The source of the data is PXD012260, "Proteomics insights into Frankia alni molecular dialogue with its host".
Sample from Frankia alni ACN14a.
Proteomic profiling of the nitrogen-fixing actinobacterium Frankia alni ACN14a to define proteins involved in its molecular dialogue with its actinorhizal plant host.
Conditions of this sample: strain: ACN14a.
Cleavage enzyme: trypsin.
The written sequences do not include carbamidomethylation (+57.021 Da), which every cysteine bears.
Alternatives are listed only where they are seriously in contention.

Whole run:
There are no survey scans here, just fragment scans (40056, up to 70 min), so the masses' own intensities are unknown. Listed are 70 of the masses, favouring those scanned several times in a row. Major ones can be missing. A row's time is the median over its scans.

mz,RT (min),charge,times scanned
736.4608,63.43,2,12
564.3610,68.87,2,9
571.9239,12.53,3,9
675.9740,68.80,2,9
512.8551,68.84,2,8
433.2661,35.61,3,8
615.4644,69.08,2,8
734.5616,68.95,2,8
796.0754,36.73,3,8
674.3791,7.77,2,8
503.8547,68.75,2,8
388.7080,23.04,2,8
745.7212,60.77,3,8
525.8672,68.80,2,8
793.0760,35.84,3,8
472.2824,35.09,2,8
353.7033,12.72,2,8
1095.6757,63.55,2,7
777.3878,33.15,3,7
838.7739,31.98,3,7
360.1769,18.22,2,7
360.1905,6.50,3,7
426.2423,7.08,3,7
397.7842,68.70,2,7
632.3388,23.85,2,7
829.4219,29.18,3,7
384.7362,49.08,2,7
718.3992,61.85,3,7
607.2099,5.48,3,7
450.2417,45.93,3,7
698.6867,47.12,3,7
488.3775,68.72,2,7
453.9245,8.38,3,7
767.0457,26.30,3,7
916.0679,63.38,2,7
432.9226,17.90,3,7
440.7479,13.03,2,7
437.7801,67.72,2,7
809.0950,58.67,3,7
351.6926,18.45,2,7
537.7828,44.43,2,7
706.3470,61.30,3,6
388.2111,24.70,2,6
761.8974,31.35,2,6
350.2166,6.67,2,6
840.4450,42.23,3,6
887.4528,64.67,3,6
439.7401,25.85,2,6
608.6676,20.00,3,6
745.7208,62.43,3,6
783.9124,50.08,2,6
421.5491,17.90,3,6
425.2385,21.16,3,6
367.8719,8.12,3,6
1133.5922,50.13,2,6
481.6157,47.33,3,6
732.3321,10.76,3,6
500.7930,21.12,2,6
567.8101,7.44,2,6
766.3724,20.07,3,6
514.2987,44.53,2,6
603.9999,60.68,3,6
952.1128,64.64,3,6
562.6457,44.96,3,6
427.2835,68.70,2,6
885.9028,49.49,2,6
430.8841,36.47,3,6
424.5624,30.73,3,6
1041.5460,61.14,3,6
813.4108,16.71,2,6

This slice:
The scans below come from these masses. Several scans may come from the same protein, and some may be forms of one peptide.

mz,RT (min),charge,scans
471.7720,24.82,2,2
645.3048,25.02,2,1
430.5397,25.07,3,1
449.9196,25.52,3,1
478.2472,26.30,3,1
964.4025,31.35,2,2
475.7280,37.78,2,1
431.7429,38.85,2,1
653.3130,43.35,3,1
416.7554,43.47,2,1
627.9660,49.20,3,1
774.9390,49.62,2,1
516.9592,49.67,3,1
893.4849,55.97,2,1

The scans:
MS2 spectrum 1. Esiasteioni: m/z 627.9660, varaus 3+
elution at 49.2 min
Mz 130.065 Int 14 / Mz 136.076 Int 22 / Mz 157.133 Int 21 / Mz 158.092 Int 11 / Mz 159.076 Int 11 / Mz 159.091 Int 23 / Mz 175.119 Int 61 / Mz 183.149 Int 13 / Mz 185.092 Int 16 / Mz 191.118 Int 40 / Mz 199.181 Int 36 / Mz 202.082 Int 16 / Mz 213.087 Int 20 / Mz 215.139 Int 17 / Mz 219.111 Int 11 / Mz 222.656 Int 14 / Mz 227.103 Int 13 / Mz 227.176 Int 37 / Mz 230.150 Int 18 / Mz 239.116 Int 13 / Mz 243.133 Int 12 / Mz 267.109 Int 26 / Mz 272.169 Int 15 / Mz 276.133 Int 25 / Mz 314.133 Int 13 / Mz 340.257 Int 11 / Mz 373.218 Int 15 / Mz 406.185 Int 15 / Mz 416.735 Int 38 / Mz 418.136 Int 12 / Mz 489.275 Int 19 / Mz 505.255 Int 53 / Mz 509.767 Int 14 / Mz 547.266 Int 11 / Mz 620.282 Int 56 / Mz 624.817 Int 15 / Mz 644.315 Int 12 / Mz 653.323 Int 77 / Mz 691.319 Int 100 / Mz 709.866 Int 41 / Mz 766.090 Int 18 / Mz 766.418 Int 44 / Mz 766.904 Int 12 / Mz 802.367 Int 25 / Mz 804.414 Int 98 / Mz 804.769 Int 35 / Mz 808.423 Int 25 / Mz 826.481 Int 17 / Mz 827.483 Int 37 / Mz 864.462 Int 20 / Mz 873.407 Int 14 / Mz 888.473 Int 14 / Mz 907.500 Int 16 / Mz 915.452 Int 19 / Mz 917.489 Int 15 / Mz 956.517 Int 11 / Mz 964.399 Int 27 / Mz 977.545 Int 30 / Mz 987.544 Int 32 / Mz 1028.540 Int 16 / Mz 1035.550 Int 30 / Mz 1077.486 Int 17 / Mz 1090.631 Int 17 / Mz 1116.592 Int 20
Putative peptide: TKWMCEQILADVCAR at M+1 - 99%
Peak assignments: 175.119 y1; 406.185 y3; 505.255 y4; 620.282 y5; 691.319 y6; 917.489 y8; 230.150 b2; 547.266 b4; 964.399 b7; 1077.486 b8; 158.092 y1-NH3; 418.136 CEQ internal; 159.091 imm(W)

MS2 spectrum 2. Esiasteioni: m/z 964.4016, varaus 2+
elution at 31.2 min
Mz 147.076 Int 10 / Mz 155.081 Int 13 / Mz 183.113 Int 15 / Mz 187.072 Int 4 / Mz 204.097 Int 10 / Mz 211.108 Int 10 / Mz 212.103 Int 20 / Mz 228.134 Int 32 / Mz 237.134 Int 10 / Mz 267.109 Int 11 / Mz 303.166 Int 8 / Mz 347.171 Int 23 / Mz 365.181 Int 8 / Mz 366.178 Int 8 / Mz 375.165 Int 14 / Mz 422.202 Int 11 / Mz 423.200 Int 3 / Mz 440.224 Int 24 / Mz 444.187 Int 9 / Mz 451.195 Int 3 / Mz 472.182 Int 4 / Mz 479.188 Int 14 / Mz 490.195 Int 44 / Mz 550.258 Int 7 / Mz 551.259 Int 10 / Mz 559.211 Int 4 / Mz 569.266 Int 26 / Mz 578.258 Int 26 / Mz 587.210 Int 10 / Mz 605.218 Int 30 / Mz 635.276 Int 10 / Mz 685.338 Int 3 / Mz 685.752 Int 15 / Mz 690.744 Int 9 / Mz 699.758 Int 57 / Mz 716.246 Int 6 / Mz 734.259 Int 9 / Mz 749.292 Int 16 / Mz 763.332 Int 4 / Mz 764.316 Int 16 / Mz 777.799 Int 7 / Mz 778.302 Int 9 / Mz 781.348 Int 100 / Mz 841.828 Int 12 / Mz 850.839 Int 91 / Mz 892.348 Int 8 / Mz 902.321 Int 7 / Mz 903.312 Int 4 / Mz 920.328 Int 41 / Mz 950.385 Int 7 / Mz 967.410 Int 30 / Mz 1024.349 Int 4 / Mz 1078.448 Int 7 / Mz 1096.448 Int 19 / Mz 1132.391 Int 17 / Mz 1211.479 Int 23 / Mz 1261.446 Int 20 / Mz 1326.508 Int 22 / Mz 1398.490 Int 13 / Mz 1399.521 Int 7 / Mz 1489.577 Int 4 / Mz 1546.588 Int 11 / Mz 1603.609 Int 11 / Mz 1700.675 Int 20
Putative peptide: LNPGGYDDEGEPDEHVGQ - 99%
Peak assignments: 147.076 y1; 204.097 y2; 303.166 y3; 440.224 y4; 569.266 y5; 781.348 y7; 967.410 y9; 1096.448 y10; 1211.479 y11; 1326.508 y12; 1489.577 y13; 1546.588 y14; 1603.609 y15; 1700.675 y16; 850.839 y16²⁺; 228.134 b2; 187.072 y2-NH3; 423.200 y4-NH3; 551.259 y5-H2O; 763.332 y7-H2O; 764.316 y7-NH3; 950.385 y9-NH3; 1078.448 y10-H2O; 841.828 y16-H2O²⁺; 211.108 b2-NH3; 365.181 b4-NH3; 422.202 b5-NH3; 155.081 PG internal; 212.103 NP internal; 237.134 HV internal; 267.109 EH internal; 366.178 EHV internal; 375.165 PGGY internal; 479.188 PDEH internal; 490.195 PGGYD internal; 578.258 PDEHV internal; 605.218 PGGYDD internal; 635.276 PDEHVG internal

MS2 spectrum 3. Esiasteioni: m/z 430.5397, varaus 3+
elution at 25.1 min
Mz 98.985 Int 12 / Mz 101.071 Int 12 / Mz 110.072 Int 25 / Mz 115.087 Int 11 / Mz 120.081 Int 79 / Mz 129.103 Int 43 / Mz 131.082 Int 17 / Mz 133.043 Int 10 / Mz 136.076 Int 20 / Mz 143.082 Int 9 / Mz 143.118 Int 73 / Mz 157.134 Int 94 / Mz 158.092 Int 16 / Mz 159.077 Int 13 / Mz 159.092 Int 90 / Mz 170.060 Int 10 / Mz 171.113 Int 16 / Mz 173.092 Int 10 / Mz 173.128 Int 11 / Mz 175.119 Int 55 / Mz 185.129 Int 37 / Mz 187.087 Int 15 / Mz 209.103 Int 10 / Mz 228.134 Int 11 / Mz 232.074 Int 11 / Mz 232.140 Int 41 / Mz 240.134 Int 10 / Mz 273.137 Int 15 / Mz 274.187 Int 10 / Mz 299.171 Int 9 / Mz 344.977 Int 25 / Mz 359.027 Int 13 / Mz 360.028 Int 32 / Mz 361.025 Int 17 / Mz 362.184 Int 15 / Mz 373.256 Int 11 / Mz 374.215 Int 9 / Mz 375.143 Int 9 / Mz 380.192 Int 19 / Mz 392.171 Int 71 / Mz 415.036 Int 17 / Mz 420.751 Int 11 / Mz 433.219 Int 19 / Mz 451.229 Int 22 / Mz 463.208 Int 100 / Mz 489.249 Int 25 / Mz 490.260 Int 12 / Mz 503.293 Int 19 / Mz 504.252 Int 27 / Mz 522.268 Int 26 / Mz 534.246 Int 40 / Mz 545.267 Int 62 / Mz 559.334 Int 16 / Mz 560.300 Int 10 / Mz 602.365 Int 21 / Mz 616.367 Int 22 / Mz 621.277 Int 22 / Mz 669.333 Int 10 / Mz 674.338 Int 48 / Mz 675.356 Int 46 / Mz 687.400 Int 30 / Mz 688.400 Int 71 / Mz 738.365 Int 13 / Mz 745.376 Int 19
Putative peptide: ELHAAFSAACGR - 99%
Peak assignments: 175.119 y1; 232.140 y2; 392.171 y3; 463.208 y4; 534.246 y5; 621.277 y6; 380.192 b3; 451.229 b4; 522.268 b5; 669.333 b6; 158.092 y1-NH3; 375.143 y3-NH3; 362.184 b3-H2O; 433.219 b4-H2O; 504.252 b5-H2O; 738.365 b7-H2O; 110.072 imm(H); 120.081 imm(F); 133.043 imm(C(cam))

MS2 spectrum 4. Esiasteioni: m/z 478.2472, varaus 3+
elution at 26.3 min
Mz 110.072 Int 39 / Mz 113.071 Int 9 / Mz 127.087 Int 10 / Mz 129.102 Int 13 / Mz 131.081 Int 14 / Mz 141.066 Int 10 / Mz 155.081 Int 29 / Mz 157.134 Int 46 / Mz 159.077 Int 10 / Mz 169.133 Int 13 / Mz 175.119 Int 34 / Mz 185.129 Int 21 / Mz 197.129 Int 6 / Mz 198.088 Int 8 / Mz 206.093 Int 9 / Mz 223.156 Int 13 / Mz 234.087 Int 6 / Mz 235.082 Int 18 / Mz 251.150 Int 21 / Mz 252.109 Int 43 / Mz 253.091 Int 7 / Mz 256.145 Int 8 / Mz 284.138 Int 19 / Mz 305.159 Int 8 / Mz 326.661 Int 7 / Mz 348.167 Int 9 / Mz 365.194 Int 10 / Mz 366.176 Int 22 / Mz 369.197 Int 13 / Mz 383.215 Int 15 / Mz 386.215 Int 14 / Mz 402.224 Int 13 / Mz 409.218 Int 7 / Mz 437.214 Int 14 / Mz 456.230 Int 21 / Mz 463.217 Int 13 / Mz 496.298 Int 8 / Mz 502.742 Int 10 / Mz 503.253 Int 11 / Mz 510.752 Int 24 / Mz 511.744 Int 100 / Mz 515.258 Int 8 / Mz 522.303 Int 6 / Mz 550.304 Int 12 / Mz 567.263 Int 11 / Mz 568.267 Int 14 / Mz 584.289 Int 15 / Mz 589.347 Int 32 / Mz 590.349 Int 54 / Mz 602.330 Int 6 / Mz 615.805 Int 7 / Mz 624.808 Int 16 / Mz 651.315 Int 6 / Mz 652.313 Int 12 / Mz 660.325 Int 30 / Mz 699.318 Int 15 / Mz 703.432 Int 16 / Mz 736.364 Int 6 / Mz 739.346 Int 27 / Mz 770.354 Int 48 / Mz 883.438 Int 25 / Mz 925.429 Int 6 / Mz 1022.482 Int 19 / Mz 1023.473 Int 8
Putative peptide: LALDHLADQSGHR - 99%
Peak assignments: 175.119 y1; 369.197 y3; 456.230 y4; 584.289 y5; 699.318 y6; 770.354 y7; 883.438 y8; 510.752 y9²⁺; 568.267 y10²⁺; 624.808 y11²⁺; 660.325 y12²⁺; 185.129 b2; 550.304 b5; 567.263 y5-NH3; 284.138 y5-NH3²⁺; 615.805 y11-H2O²⁺; 651.315 y12-H2O²⁺; 157.134 a2; 522.303 a5; 366.176 LDH internal; 437.214 ALDH internal; 110.072 imm(H)
Likely co-fragmented peptide: GTGPVPWSHEPNR (3+), giving 159.077 b2; 386.215 y3; 515.258 y4; 652.313 y5; 739.346 y6; 925.429 y7; 1022.482 y8

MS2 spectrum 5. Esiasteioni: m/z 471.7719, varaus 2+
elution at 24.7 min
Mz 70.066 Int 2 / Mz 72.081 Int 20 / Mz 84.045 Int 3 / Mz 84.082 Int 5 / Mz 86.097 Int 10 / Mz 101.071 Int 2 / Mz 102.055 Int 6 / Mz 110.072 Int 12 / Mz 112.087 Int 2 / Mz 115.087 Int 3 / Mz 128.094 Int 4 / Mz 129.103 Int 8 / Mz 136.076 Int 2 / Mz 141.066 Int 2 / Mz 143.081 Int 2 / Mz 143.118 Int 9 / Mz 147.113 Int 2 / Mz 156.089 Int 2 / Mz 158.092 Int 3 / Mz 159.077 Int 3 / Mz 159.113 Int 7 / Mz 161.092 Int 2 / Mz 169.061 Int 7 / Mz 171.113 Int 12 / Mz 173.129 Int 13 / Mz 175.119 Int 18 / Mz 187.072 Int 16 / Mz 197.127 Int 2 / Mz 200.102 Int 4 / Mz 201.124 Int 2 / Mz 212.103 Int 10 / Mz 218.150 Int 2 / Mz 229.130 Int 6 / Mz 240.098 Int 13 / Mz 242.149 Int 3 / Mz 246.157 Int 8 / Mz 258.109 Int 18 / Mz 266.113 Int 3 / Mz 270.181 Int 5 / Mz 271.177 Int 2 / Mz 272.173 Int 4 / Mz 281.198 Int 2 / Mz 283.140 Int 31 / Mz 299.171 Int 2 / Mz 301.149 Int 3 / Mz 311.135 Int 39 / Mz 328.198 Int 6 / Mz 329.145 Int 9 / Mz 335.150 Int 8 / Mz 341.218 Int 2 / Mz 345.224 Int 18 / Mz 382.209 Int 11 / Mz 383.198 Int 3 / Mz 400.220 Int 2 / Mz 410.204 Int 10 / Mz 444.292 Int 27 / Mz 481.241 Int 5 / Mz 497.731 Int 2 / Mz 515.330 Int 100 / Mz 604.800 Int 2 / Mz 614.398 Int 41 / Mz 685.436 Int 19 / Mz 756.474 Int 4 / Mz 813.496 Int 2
Putative peptide: EGAAVAVVAR - 99%
Peak assignments: 175.119 y1; 246.157 y2; 345.224 y3; 444.292 y4; 515.330 y5; 614.398 y6; 685.436 y7; 756.474 y8; 813.496 y9; 187.072 b2; 258.109 b3; 329.145 b4; 158.092 y1-NH3; 229.130 y2-NH3; 328.198 y3-NH3; 169.061 b2-H2O; 240.098 b3-H2O; 311.135 b4-H2O; 410.204 b5-H2O; 481.241 b6-H2O; 102.055 a1; 159.077 a2; 301.149 a4; 115.087 AA-CO internal; 143.081 AA internal; 143.118 AV-CO internal; 171.113 AV internal; 200.102 GAA internal; 242.149 AAV internal; 270.181 VAV internal; 299.171 GAAV internal; 341.218 AVAV internal; 72.081 imm(V); 84.045 imm(E-H2O); 112.087 imm(R-NH3)

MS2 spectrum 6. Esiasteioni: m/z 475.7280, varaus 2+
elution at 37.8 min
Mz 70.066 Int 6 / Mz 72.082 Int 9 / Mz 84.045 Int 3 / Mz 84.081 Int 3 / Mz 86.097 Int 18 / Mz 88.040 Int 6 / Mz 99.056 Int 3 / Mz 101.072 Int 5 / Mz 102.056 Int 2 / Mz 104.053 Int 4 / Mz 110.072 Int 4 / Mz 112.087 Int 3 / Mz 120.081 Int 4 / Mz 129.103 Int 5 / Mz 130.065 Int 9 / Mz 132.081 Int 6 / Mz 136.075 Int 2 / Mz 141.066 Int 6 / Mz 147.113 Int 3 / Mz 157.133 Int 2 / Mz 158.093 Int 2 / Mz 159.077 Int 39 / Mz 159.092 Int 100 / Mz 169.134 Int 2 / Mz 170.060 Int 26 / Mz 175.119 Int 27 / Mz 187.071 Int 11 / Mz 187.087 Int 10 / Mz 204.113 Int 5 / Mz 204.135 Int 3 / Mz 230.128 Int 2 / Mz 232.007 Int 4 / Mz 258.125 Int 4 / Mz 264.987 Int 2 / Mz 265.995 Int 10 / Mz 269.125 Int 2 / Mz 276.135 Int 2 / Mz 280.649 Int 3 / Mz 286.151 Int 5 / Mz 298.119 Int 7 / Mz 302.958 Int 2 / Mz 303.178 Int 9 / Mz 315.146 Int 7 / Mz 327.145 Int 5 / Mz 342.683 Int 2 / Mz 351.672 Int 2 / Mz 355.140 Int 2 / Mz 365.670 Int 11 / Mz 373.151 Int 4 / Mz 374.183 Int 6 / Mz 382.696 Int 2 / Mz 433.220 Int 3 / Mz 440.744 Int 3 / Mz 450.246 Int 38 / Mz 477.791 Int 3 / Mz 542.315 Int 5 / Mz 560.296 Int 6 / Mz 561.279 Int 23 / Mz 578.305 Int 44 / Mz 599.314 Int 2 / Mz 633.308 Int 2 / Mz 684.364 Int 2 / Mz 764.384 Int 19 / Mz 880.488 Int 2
Putative peptide: DAWQFQR - 99%
Peak assignments: 175.119 y1; 303.178 y2; 450.246 y3; 578.305 y4; 764.384 y5; 382.696 y5²⁺; 187.071 b2; 373.151 b3; 158.093 y1-NH3; 286.151 y2-NH3; 433.220 y3-NH3; 560.296 y4-H2O; 561.279 y4-NH3; 374.183 y5-NH3²⁺; 355.140 b3-H2O; 88.040 a1; 159.077 a2; 230.128 AW-CO internal; 258.125 AW internal; 276.135 QF internal; 315.146 WQ internal; 84.045 imm(Q-NH3); 101.072 imm(Q); 112.087 imm(R-NH3); 120.081 imm(F); 159.092 imm(W)

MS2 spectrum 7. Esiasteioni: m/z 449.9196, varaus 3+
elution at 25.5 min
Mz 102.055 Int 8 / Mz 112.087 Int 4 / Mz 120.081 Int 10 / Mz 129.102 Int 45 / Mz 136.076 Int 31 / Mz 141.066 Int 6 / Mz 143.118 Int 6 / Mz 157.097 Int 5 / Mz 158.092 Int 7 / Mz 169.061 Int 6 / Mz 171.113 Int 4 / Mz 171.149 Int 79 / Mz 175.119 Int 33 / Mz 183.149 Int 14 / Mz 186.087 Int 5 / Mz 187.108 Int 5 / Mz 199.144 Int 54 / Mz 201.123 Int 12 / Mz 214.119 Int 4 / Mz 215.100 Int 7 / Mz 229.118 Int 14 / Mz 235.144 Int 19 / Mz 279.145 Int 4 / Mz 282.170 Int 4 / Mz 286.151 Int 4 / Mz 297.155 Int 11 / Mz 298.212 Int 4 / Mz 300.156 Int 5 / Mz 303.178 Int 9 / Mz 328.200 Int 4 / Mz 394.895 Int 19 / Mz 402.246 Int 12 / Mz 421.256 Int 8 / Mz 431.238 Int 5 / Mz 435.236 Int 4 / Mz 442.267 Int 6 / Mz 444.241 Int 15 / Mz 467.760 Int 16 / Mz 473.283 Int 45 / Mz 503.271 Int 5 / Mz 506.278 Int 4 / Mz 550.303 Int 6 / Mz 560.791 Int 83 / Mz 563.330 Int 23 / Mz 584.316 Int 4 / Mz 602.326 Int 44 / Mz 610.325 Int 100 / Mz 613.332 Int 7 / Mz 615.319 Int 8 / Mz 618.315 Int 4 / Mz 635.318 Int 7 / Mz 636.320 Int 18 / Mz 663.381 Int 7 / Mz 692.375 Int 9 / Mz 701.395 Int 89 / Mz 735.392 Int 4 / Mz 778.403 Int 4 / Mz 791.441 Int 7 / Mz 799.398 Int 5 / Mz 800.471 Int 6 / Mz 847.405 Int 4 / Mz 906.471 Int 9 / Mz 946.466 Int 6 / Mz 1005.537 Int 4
Putative peptide: KVADRDLEFVR - 99%
Peak assignments: 175.119 y1; 421.256 y3; 550.303 y4; 663.381 y5; 778.403 y6; 467.760 y7²⁺; 560.791 y9²⁺; 610.325 y10²⁺; 158.092 y1-NH3; 444.241 precursor-NH3³⁺; 102.055 imm(E); 112.087 imm(R-NH3); 120.081 imm(F)
Likely co-fragmented peptide: VVVEAVAGR (2+), giving 199.144 b2; 298.212 b3; 303.178 y3; 402.246 y4; 473.283 y5; 602.326 y6; 701.395 y7

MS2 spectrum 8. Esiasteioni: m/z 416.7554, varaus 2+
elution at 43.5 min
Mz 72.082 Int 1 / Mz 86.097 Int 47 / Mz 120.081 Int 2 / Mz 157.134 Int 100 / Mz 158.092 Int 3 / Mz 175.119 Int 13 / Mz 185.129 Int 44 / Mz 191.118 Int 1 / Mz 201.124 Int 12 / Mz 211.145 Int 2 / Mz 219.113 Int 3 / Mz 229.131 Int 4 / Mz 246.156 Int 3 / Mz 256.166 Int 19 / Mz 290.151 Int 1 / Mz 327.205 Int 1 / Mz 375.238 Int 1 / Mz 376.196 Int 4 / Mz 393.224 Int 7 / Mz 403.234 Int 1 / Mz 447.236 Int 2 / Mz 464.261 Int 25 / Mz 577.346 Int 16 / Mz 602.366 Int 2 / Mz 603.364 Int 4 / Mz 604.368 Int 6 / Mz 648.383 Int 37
Putative peptide: AIALAFAR - 99%
Peak assignments: 175.119 y1; 246.156 y2; 393.224 y3; 464.261 y4; 577.346 y5; 648.383 y6; 185.129 b2; 256.166 b3; 158.092 y1-NH3; 229.131 y2-NH3; 376.196 y3-NH3; 447.236 y4-NH3; 157.134 a2; 191.118 AF-CO internal; 219.113 AF internal; 290.151 AFA internal; 403.234 ALAF internal; 86.097 imm(L/I); 120.081 imm(F)

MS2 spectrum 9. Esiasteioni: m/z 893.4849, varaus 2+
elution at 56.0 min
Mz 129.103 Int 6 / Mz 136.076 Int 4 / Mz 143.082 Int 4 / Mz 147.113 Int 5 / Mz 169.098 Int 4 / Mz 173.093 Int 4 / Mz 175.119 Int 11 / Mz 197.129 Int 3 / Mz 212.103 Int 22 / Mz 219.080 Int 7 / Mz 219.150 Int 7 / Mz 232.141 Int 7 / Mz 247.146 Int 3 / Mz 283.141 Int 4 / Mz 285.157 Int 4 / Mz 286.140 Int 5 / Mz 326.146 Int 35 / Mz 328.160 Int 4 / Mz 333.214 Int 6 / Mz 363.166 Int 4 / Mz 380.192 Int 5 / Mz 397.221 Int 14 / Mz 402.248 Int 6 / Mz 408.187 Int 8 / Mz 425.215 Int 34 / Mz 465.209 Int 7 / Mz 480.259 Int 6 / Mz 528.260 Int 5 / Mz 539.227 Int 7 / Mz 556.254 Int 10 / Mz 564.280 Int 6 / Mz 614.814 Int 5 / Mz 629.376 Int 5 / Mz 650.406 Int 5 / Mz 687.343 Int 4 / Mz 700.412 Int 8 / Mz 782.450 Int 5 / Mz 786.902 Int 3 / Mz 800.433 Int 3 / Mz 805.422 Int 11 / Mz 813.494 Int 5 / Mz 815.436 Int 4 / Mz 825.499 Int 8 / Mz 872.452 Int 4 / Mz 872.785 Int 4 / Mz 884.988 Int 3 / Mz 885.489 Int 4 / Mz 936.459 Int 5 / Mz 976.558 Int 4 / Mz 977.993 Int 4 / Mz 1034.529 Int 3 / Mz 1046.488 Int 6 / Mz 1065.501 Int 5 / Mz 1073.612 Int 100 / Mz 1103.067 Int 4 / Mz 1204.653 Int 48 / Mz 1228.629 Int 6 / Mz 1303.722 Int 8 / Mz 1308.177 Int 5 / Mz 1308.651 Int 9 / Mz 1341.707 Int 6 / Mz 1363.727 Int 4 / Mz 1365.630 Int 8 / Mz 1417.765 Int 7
Putative peptide: GVPNNVMPYLAQVAVGR at M+1 - 95%
Peak assignments: 175.119 y1; 232.141 y2; 402.248 y4; 629.376 y6; 700.412 y7; 813.494 y8; 976.558 y9; 1073.612 y10; 1204.653 y11; 1303.722 y12; 1417.765 y13; 465.209 b5-NH3; 564.280 b6-NH3; 129.103 a2; 197.129 VP internal; 212.103 PN internal; 326.146 PNN internal; 328.160 NNV internal; 425.215 VPNN internal; 556.254 PNNVM internal; 136.076 imm(Y)

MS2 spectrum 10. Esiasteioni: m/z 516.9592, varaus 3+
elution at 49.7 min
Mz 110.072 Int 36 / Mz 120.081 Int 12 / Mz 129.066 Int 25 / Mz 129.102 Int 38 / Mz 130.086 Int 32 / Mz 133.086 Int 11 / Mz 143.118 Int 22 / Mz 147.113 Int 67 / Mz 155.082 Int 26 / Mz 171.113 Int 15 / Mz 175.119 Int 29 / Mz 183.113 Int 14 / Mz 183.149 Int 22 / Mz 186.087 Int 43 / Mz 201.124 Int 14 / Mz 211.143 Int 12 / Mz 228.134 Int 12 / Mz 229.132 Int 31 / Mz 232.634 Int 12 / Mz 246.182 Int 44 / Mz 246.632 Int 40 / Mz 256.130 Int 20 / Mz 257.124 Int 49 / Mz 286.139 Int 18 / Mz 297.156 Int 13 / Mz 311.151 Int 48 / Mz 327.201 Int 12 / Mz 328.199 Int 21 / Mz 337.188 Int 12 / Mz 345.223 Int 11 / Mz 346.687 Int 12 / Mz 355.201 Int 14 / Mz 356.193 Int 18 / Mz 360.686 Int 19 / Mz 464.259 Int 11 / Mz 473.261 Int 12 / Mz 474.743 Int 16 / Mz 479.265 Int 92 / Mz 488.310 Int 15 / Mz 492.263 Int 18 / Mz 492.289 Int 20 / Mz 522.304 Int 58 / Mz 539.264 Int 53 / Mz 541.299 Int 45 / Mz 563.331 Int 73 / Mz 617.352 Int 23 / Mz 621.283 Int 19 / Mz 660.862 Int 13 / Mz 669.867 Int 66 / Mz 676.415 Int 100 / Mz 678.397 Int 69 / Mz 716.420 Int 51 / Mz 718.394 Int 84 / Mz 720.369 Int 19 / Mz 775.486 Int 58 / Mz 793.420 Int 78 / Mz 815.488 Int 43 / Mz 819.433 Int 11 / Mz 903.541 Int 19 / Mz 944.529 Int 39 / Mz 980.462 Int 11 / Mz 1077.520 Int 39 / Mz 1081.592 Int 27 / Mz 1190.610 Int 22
Putative peptide: LPGTVHEVVEEIVK - 99%
Peak assignments: 147.113 y1; 246.182 y2; 488.310 y4; 617.352 y5; 716.420 y6; 815.488 y7; 944.529 y8; 1081.592 y9; 541.299 y9²⁺; 669.867 y12²⁺; 718.394 y13²⁺; 479.265 y13³⁺; 211.143 b2; 1190.610 b11; 129.102 y1-H2O; 130.086 y1-NH3; 464.259 y8-NH3²⁺; 660.862 y12-H2O²⁺; 183.149 a2; 256.130 PGT internal; 355.201 PGTV internal; 110.072 imm(H)

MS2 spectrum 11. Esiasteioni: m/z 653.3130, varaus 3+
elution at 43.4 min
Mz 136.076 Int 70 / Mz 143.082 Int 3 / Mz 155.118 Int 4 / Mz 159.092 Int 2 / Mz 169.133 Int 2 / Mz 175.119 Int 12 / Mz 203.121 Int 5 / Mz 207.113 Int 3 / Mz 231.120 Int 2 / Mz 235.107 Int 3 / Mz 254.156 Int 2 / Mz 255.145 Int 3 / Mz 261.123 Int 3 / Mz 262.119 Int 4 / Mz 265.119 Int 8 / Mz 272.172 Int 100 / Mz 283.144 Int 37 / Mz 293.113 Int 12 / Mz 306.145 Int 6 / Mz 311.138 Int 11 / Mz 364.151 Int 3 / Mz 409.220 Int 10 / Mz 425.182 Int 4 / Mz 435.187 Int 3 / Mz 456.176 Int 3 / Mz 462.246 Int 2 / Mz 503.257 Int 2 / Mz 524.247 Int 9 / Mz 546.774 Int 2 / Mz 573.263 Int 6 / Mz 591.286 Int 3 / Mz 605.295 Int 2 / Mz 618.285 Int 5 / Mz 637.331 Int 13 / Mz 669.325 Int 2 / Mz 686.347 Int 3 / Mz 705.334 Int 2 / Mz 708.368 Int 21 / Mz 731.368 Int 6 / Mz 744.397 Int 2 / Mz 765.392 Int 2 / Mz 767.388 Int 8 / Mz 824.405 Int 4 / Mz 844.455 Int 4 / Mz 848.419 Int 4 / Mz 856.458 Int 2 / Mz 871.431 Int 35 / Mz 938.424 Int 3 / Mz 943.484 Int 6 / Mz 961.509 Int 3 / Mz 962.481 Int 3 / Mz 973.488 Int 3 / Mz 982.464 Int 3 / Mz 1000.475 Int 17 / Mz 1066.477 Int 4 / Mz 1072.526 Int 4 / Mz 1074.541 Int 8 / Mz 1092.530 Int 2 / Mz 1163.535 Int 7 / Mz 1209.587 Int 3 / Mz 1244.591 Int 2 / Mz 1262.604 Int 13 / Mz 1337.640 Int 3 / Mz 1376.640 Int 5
Putative peptide: YFNPVGAHESGLLGEDPR - 90%
Peak assignments: 175.119 y1; 272.172 y2; 573.263 y5; 686.347 y6; 856.458 y8; 943.484 y9; 1072.526 y10; 1209.587 y11; 605.295 y11²⁺; 1337.640 y13; 669.325 y13²⁺; 767.388 y15²⁺; 824.405 y16²⁺; 311.138 b2; 425.182 b3; 255.145 y2-NH3; 1262.604 y12-H2O; 283.144 a2; 262.119 FN internal; 462.246 PVGAH internal; 591.286 PVGAHE internal; 136.076 imm(Y)

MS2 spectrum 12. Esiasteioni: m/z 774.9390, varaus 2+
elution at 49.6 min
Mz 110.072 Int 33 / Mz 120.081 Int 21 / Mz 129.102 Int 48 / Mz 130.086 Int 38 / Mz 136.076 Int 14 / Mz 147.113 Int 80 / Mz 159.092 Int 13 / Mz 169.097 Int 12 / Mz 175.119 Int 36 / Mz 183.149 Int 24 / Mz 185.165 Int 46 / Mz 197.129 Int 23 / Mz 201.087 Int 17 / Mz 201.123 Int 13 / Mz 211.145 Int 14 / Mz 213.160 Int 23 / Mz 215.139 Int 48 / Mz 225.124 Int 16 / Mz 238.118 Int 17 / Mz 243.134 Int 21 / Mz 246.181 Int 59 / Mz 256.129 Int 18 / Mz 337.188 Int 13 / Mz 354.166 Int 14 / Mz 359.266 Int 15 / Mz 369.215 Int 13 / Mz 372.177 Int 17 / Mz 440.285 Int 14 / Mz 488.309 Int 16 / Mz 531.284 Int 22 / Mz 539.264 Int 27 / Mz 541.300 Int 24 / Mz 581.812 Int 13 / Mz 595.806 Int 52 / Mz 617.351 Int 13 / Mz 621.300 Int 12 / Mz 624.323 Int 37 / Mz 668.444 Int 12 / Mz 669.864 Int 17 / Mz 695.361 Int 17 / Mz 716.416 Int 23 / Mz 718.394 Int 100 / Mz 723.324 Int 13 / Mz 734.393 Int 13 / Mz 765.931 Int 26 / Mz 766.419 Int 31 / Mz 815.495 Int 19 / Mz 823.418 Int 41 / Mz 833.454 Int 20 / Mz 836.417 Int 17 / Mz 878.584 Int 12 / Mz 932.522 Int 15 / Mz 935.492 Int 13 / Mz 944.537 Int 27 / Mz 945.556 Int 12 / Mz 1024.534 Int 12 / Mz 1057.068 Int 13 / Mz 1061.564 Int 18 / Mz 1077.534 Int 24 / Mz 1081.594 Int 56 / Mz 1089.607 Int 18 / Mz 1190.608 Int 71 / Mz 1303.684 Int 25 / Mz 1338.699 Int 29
The same neutral mass as scan 10, at another charge and at about the same time. The peaks in common include that scan's y5, y6, y7, y8, y9, y9²⁺, y12²⁺ and y13²⁺.
Putative peptide: LPGTVHEVVEEIVK - 99%
Peak assignments: 147.113 y1; 246.181 y2; 359.266 y3; 488.309 y4; 617.351 y5; 716.416 y6; 815.495 y7; 944.537 y8; 1081.594 y9; 541.300 y9²⁺; 669.864 y12²⁺; 718.394 y13²⁺; 211.145 b2; 369.215 b4; 734.393 b7; 833.454 b8; 932.522 b9; 1061.564 b10; 531.284 b10²⁺; 1190.608 b11; 595.806 b11²⁺; 1303.684 b12; 129.102 y1-H2O; 130.086 y1-NH3; 183.149 a2; 765.931 precursor-H2O²⁺; 766.419 precursor-NH3²⁺; 185.165 IV-CO internal; 201.123 TV internal; 213.160 IV internal; 215.139 EI-CO internal; 225.124 EI-H2O internal; 238.118 PGT-H2O internal; 243.134 EI internal; 256.129 PGT internal; 354.166 EEI-H2O internal; 372.177 EEI internal; 621.300 PGTVHE internal; 110.072 imm(H)

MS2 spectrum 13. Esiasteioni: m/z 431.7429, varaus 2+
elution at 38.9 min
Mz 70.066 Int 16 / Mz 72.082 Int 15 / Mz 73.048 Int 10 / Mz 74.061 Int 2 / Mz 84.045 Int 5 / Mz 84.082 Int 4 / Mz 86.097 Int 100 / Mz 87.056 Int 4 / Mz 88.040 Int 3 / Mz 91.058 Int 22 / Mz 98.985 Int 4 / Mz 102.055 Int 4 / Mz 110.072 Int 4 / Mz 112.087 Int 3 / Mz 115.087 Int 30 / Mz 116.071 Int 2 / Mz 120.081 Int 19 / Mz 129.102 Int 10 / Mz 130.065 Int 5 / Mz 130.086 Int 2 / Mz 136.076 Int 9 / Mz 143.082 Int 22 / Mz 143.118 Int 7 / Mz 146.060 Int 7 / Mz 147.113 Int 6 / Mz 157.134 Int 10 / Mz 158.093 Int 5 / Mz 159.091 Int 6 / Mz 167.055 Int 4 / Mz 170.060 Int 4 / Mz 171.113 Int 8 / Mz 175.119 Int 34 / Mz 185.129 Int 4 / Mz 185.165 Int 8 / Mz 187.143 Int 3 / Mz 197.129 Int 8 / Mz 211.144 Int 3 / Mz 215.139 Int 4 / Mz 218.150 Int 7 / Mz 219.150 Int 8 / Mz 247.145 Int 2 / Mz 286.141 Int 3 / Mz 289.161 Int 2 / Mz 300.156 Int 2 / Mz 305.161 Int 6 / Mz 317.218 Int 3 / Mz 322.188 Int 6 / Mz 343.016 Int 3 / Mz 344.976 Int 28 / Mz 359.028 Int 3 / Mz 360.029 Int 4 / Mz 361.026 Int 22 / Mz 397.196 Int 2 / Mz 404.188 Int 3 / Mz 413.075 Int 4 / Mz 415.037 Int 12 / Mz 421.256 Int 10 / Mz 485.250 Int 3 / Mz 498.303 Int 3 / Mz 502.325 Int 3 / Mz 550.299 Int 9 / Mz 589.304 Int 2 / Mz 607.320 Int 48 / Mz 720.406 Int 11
Putative peptide: AALGEVFR - 99%
Peak assignments: 175.119 y1; 322.188 y2; 421.256 y3; 550.299 y4; 607.320 y5; 720.406 y6; 143.082 b2; 158.093 y1-NH3; 305.161 y2-NH3; 589.304 y5-H2O; 115.087 a2; 143.118 LG-CO internal; 157.134 AL-CO internal; 171.113 LG internal; 185.129 AL internal; 219.150 VF-CO internal; 247.145 VF internal; 286.141 GEV internal; 300.156 LGE internal; 72.082 imm(V); 84.045 imm(E-H2O); 86.097 imm(L/I); 102.055 imm(E); 112.087 imm(R-NH3); 120.081 imm(F)

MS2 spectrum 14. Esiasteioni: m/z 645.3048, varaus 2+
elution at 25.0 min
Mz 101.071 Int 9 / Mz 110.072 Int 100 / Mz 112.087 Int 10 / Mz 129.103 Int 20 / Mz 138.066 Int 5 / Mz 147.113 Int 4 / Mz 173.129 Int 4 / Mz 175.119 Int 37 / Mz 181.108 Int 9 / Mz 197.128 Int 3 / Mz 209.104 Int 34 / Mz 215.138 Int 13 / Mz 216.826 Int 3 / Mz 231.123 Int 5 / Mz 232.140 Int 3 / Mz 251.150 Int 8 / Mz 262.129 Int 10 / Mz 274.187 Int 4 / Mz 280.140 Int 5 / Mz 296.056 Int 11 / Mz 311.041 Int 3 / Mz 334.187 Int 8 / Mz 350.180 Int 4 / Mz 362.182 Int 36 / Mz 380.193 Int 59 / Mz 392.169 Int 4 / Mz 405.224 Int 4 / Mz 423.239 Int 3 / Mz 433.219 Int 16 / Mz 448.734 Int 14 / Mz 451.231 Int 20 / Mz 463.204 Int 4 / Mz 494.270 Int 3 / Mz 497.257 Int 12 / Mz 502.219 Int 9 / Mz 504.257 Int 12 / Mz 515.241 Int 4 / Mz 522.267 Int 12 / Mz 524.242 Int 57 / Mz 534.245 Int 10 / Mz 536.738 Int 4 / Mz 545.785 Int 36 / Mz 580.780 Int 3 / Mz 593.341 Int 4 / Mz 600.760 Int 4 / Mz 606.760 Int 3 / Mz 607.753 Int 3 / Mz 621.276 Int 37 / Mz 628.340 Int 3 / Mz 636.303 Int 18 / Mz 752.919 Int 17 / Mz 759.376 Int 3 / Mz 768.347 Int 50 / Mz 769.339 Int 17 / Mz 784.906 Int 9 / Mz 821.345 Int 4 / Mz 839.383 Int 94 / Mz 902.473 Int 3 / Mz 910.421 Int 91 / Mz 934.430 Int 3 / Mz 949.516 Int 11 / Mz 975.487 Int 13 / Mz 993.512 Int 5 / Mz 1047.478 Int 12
Same neutral mass as scan 3, in a different charge state and at about the same time. Shared peaks include scan 3's b4, b5, y1, y2, y3, y4, y5 and y6.
Putative peptide: ELHAAFSAACGR - 99%
Peak assignments: 175.119 y1; 232.140 y2; 392.169 y3; 463.204 y4; 534.245 y5; 621.276 y6; 768.347 y7; 839.383 y8; 910.421 y9; 1047.478 y10; 524.242 y10²⁺; 580.780 y11²⁺; 380.193 b3; 451.231 b4; 522.267 b5; 515.241 y10-H2O²⁺; 362.182 b3-H2O; 433.219 b4-H2O; 504.257 b5-H2O; 215.138 a2; 494.270 a5; 636.303 precursor-H2O²⁺; 181.108 HA-CO internal; 209.104 HA internal; 251.150 LH internal; 280.140 HAA internal; 110.072 imm(H); 112.087 imm(R-NH3)

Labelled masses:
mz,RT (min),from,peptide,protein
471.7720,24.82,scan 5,EGAAVAVVAR,Short-chain acyl dehydrogenase (Q0RIQ4)
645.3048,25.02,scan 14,ELHAAFSAACGR,galE
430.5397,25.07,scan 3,ELHAAFSAACGR,galE
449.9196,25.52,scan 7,KVADRDLEFVR,galE
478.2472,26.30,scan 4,LALDHLADQSGHR,galE
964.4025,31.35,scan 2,LNPGGYDDEGEPDEHVGQ,galE
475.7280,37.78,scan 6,DAWQFQR,galE
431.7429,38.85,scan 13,AALGEVFR,galE
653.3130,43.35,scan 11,YFNPVGAHESGLLGEDPR,galE
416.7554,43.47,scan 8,AIALAFAR,Short-chain acyl dehydrogenase (Q0RIQ4)
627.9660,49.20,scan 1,TKWMCEQILADVCAR at M+1,galE
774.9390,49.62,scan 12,LPGTVHEVVEEIVK,Short-chain acyl dehydrogenase (Q0RIQ4)
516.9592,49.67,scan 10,LPGTVHEVVEEIVK,Short-chain acyl dehydrogenase (Q0RIQ4)
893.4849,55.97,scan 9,GVPNNVMPYLAQVAVGR at M+1,galE

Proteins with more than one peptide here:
- Scans 1, 2, 3, 4, 6, 7, 9, 11, 13 and 14: 9 peptides of UDP-glucose 4-epimerase (galE, Q0RDT8). These scans cover residues 53-63, 70-77, 158-172, 183-217, 251-263, 277-288 and 330-354 of its 354 residues.
- Scans 5, 8, 10 and 12: 3 peptides of Short-chain acyl dehydrogenase (FRAAL3971, Q0RIQ4). These scans cover residues 25-42 and 51-64 of its 355 residues.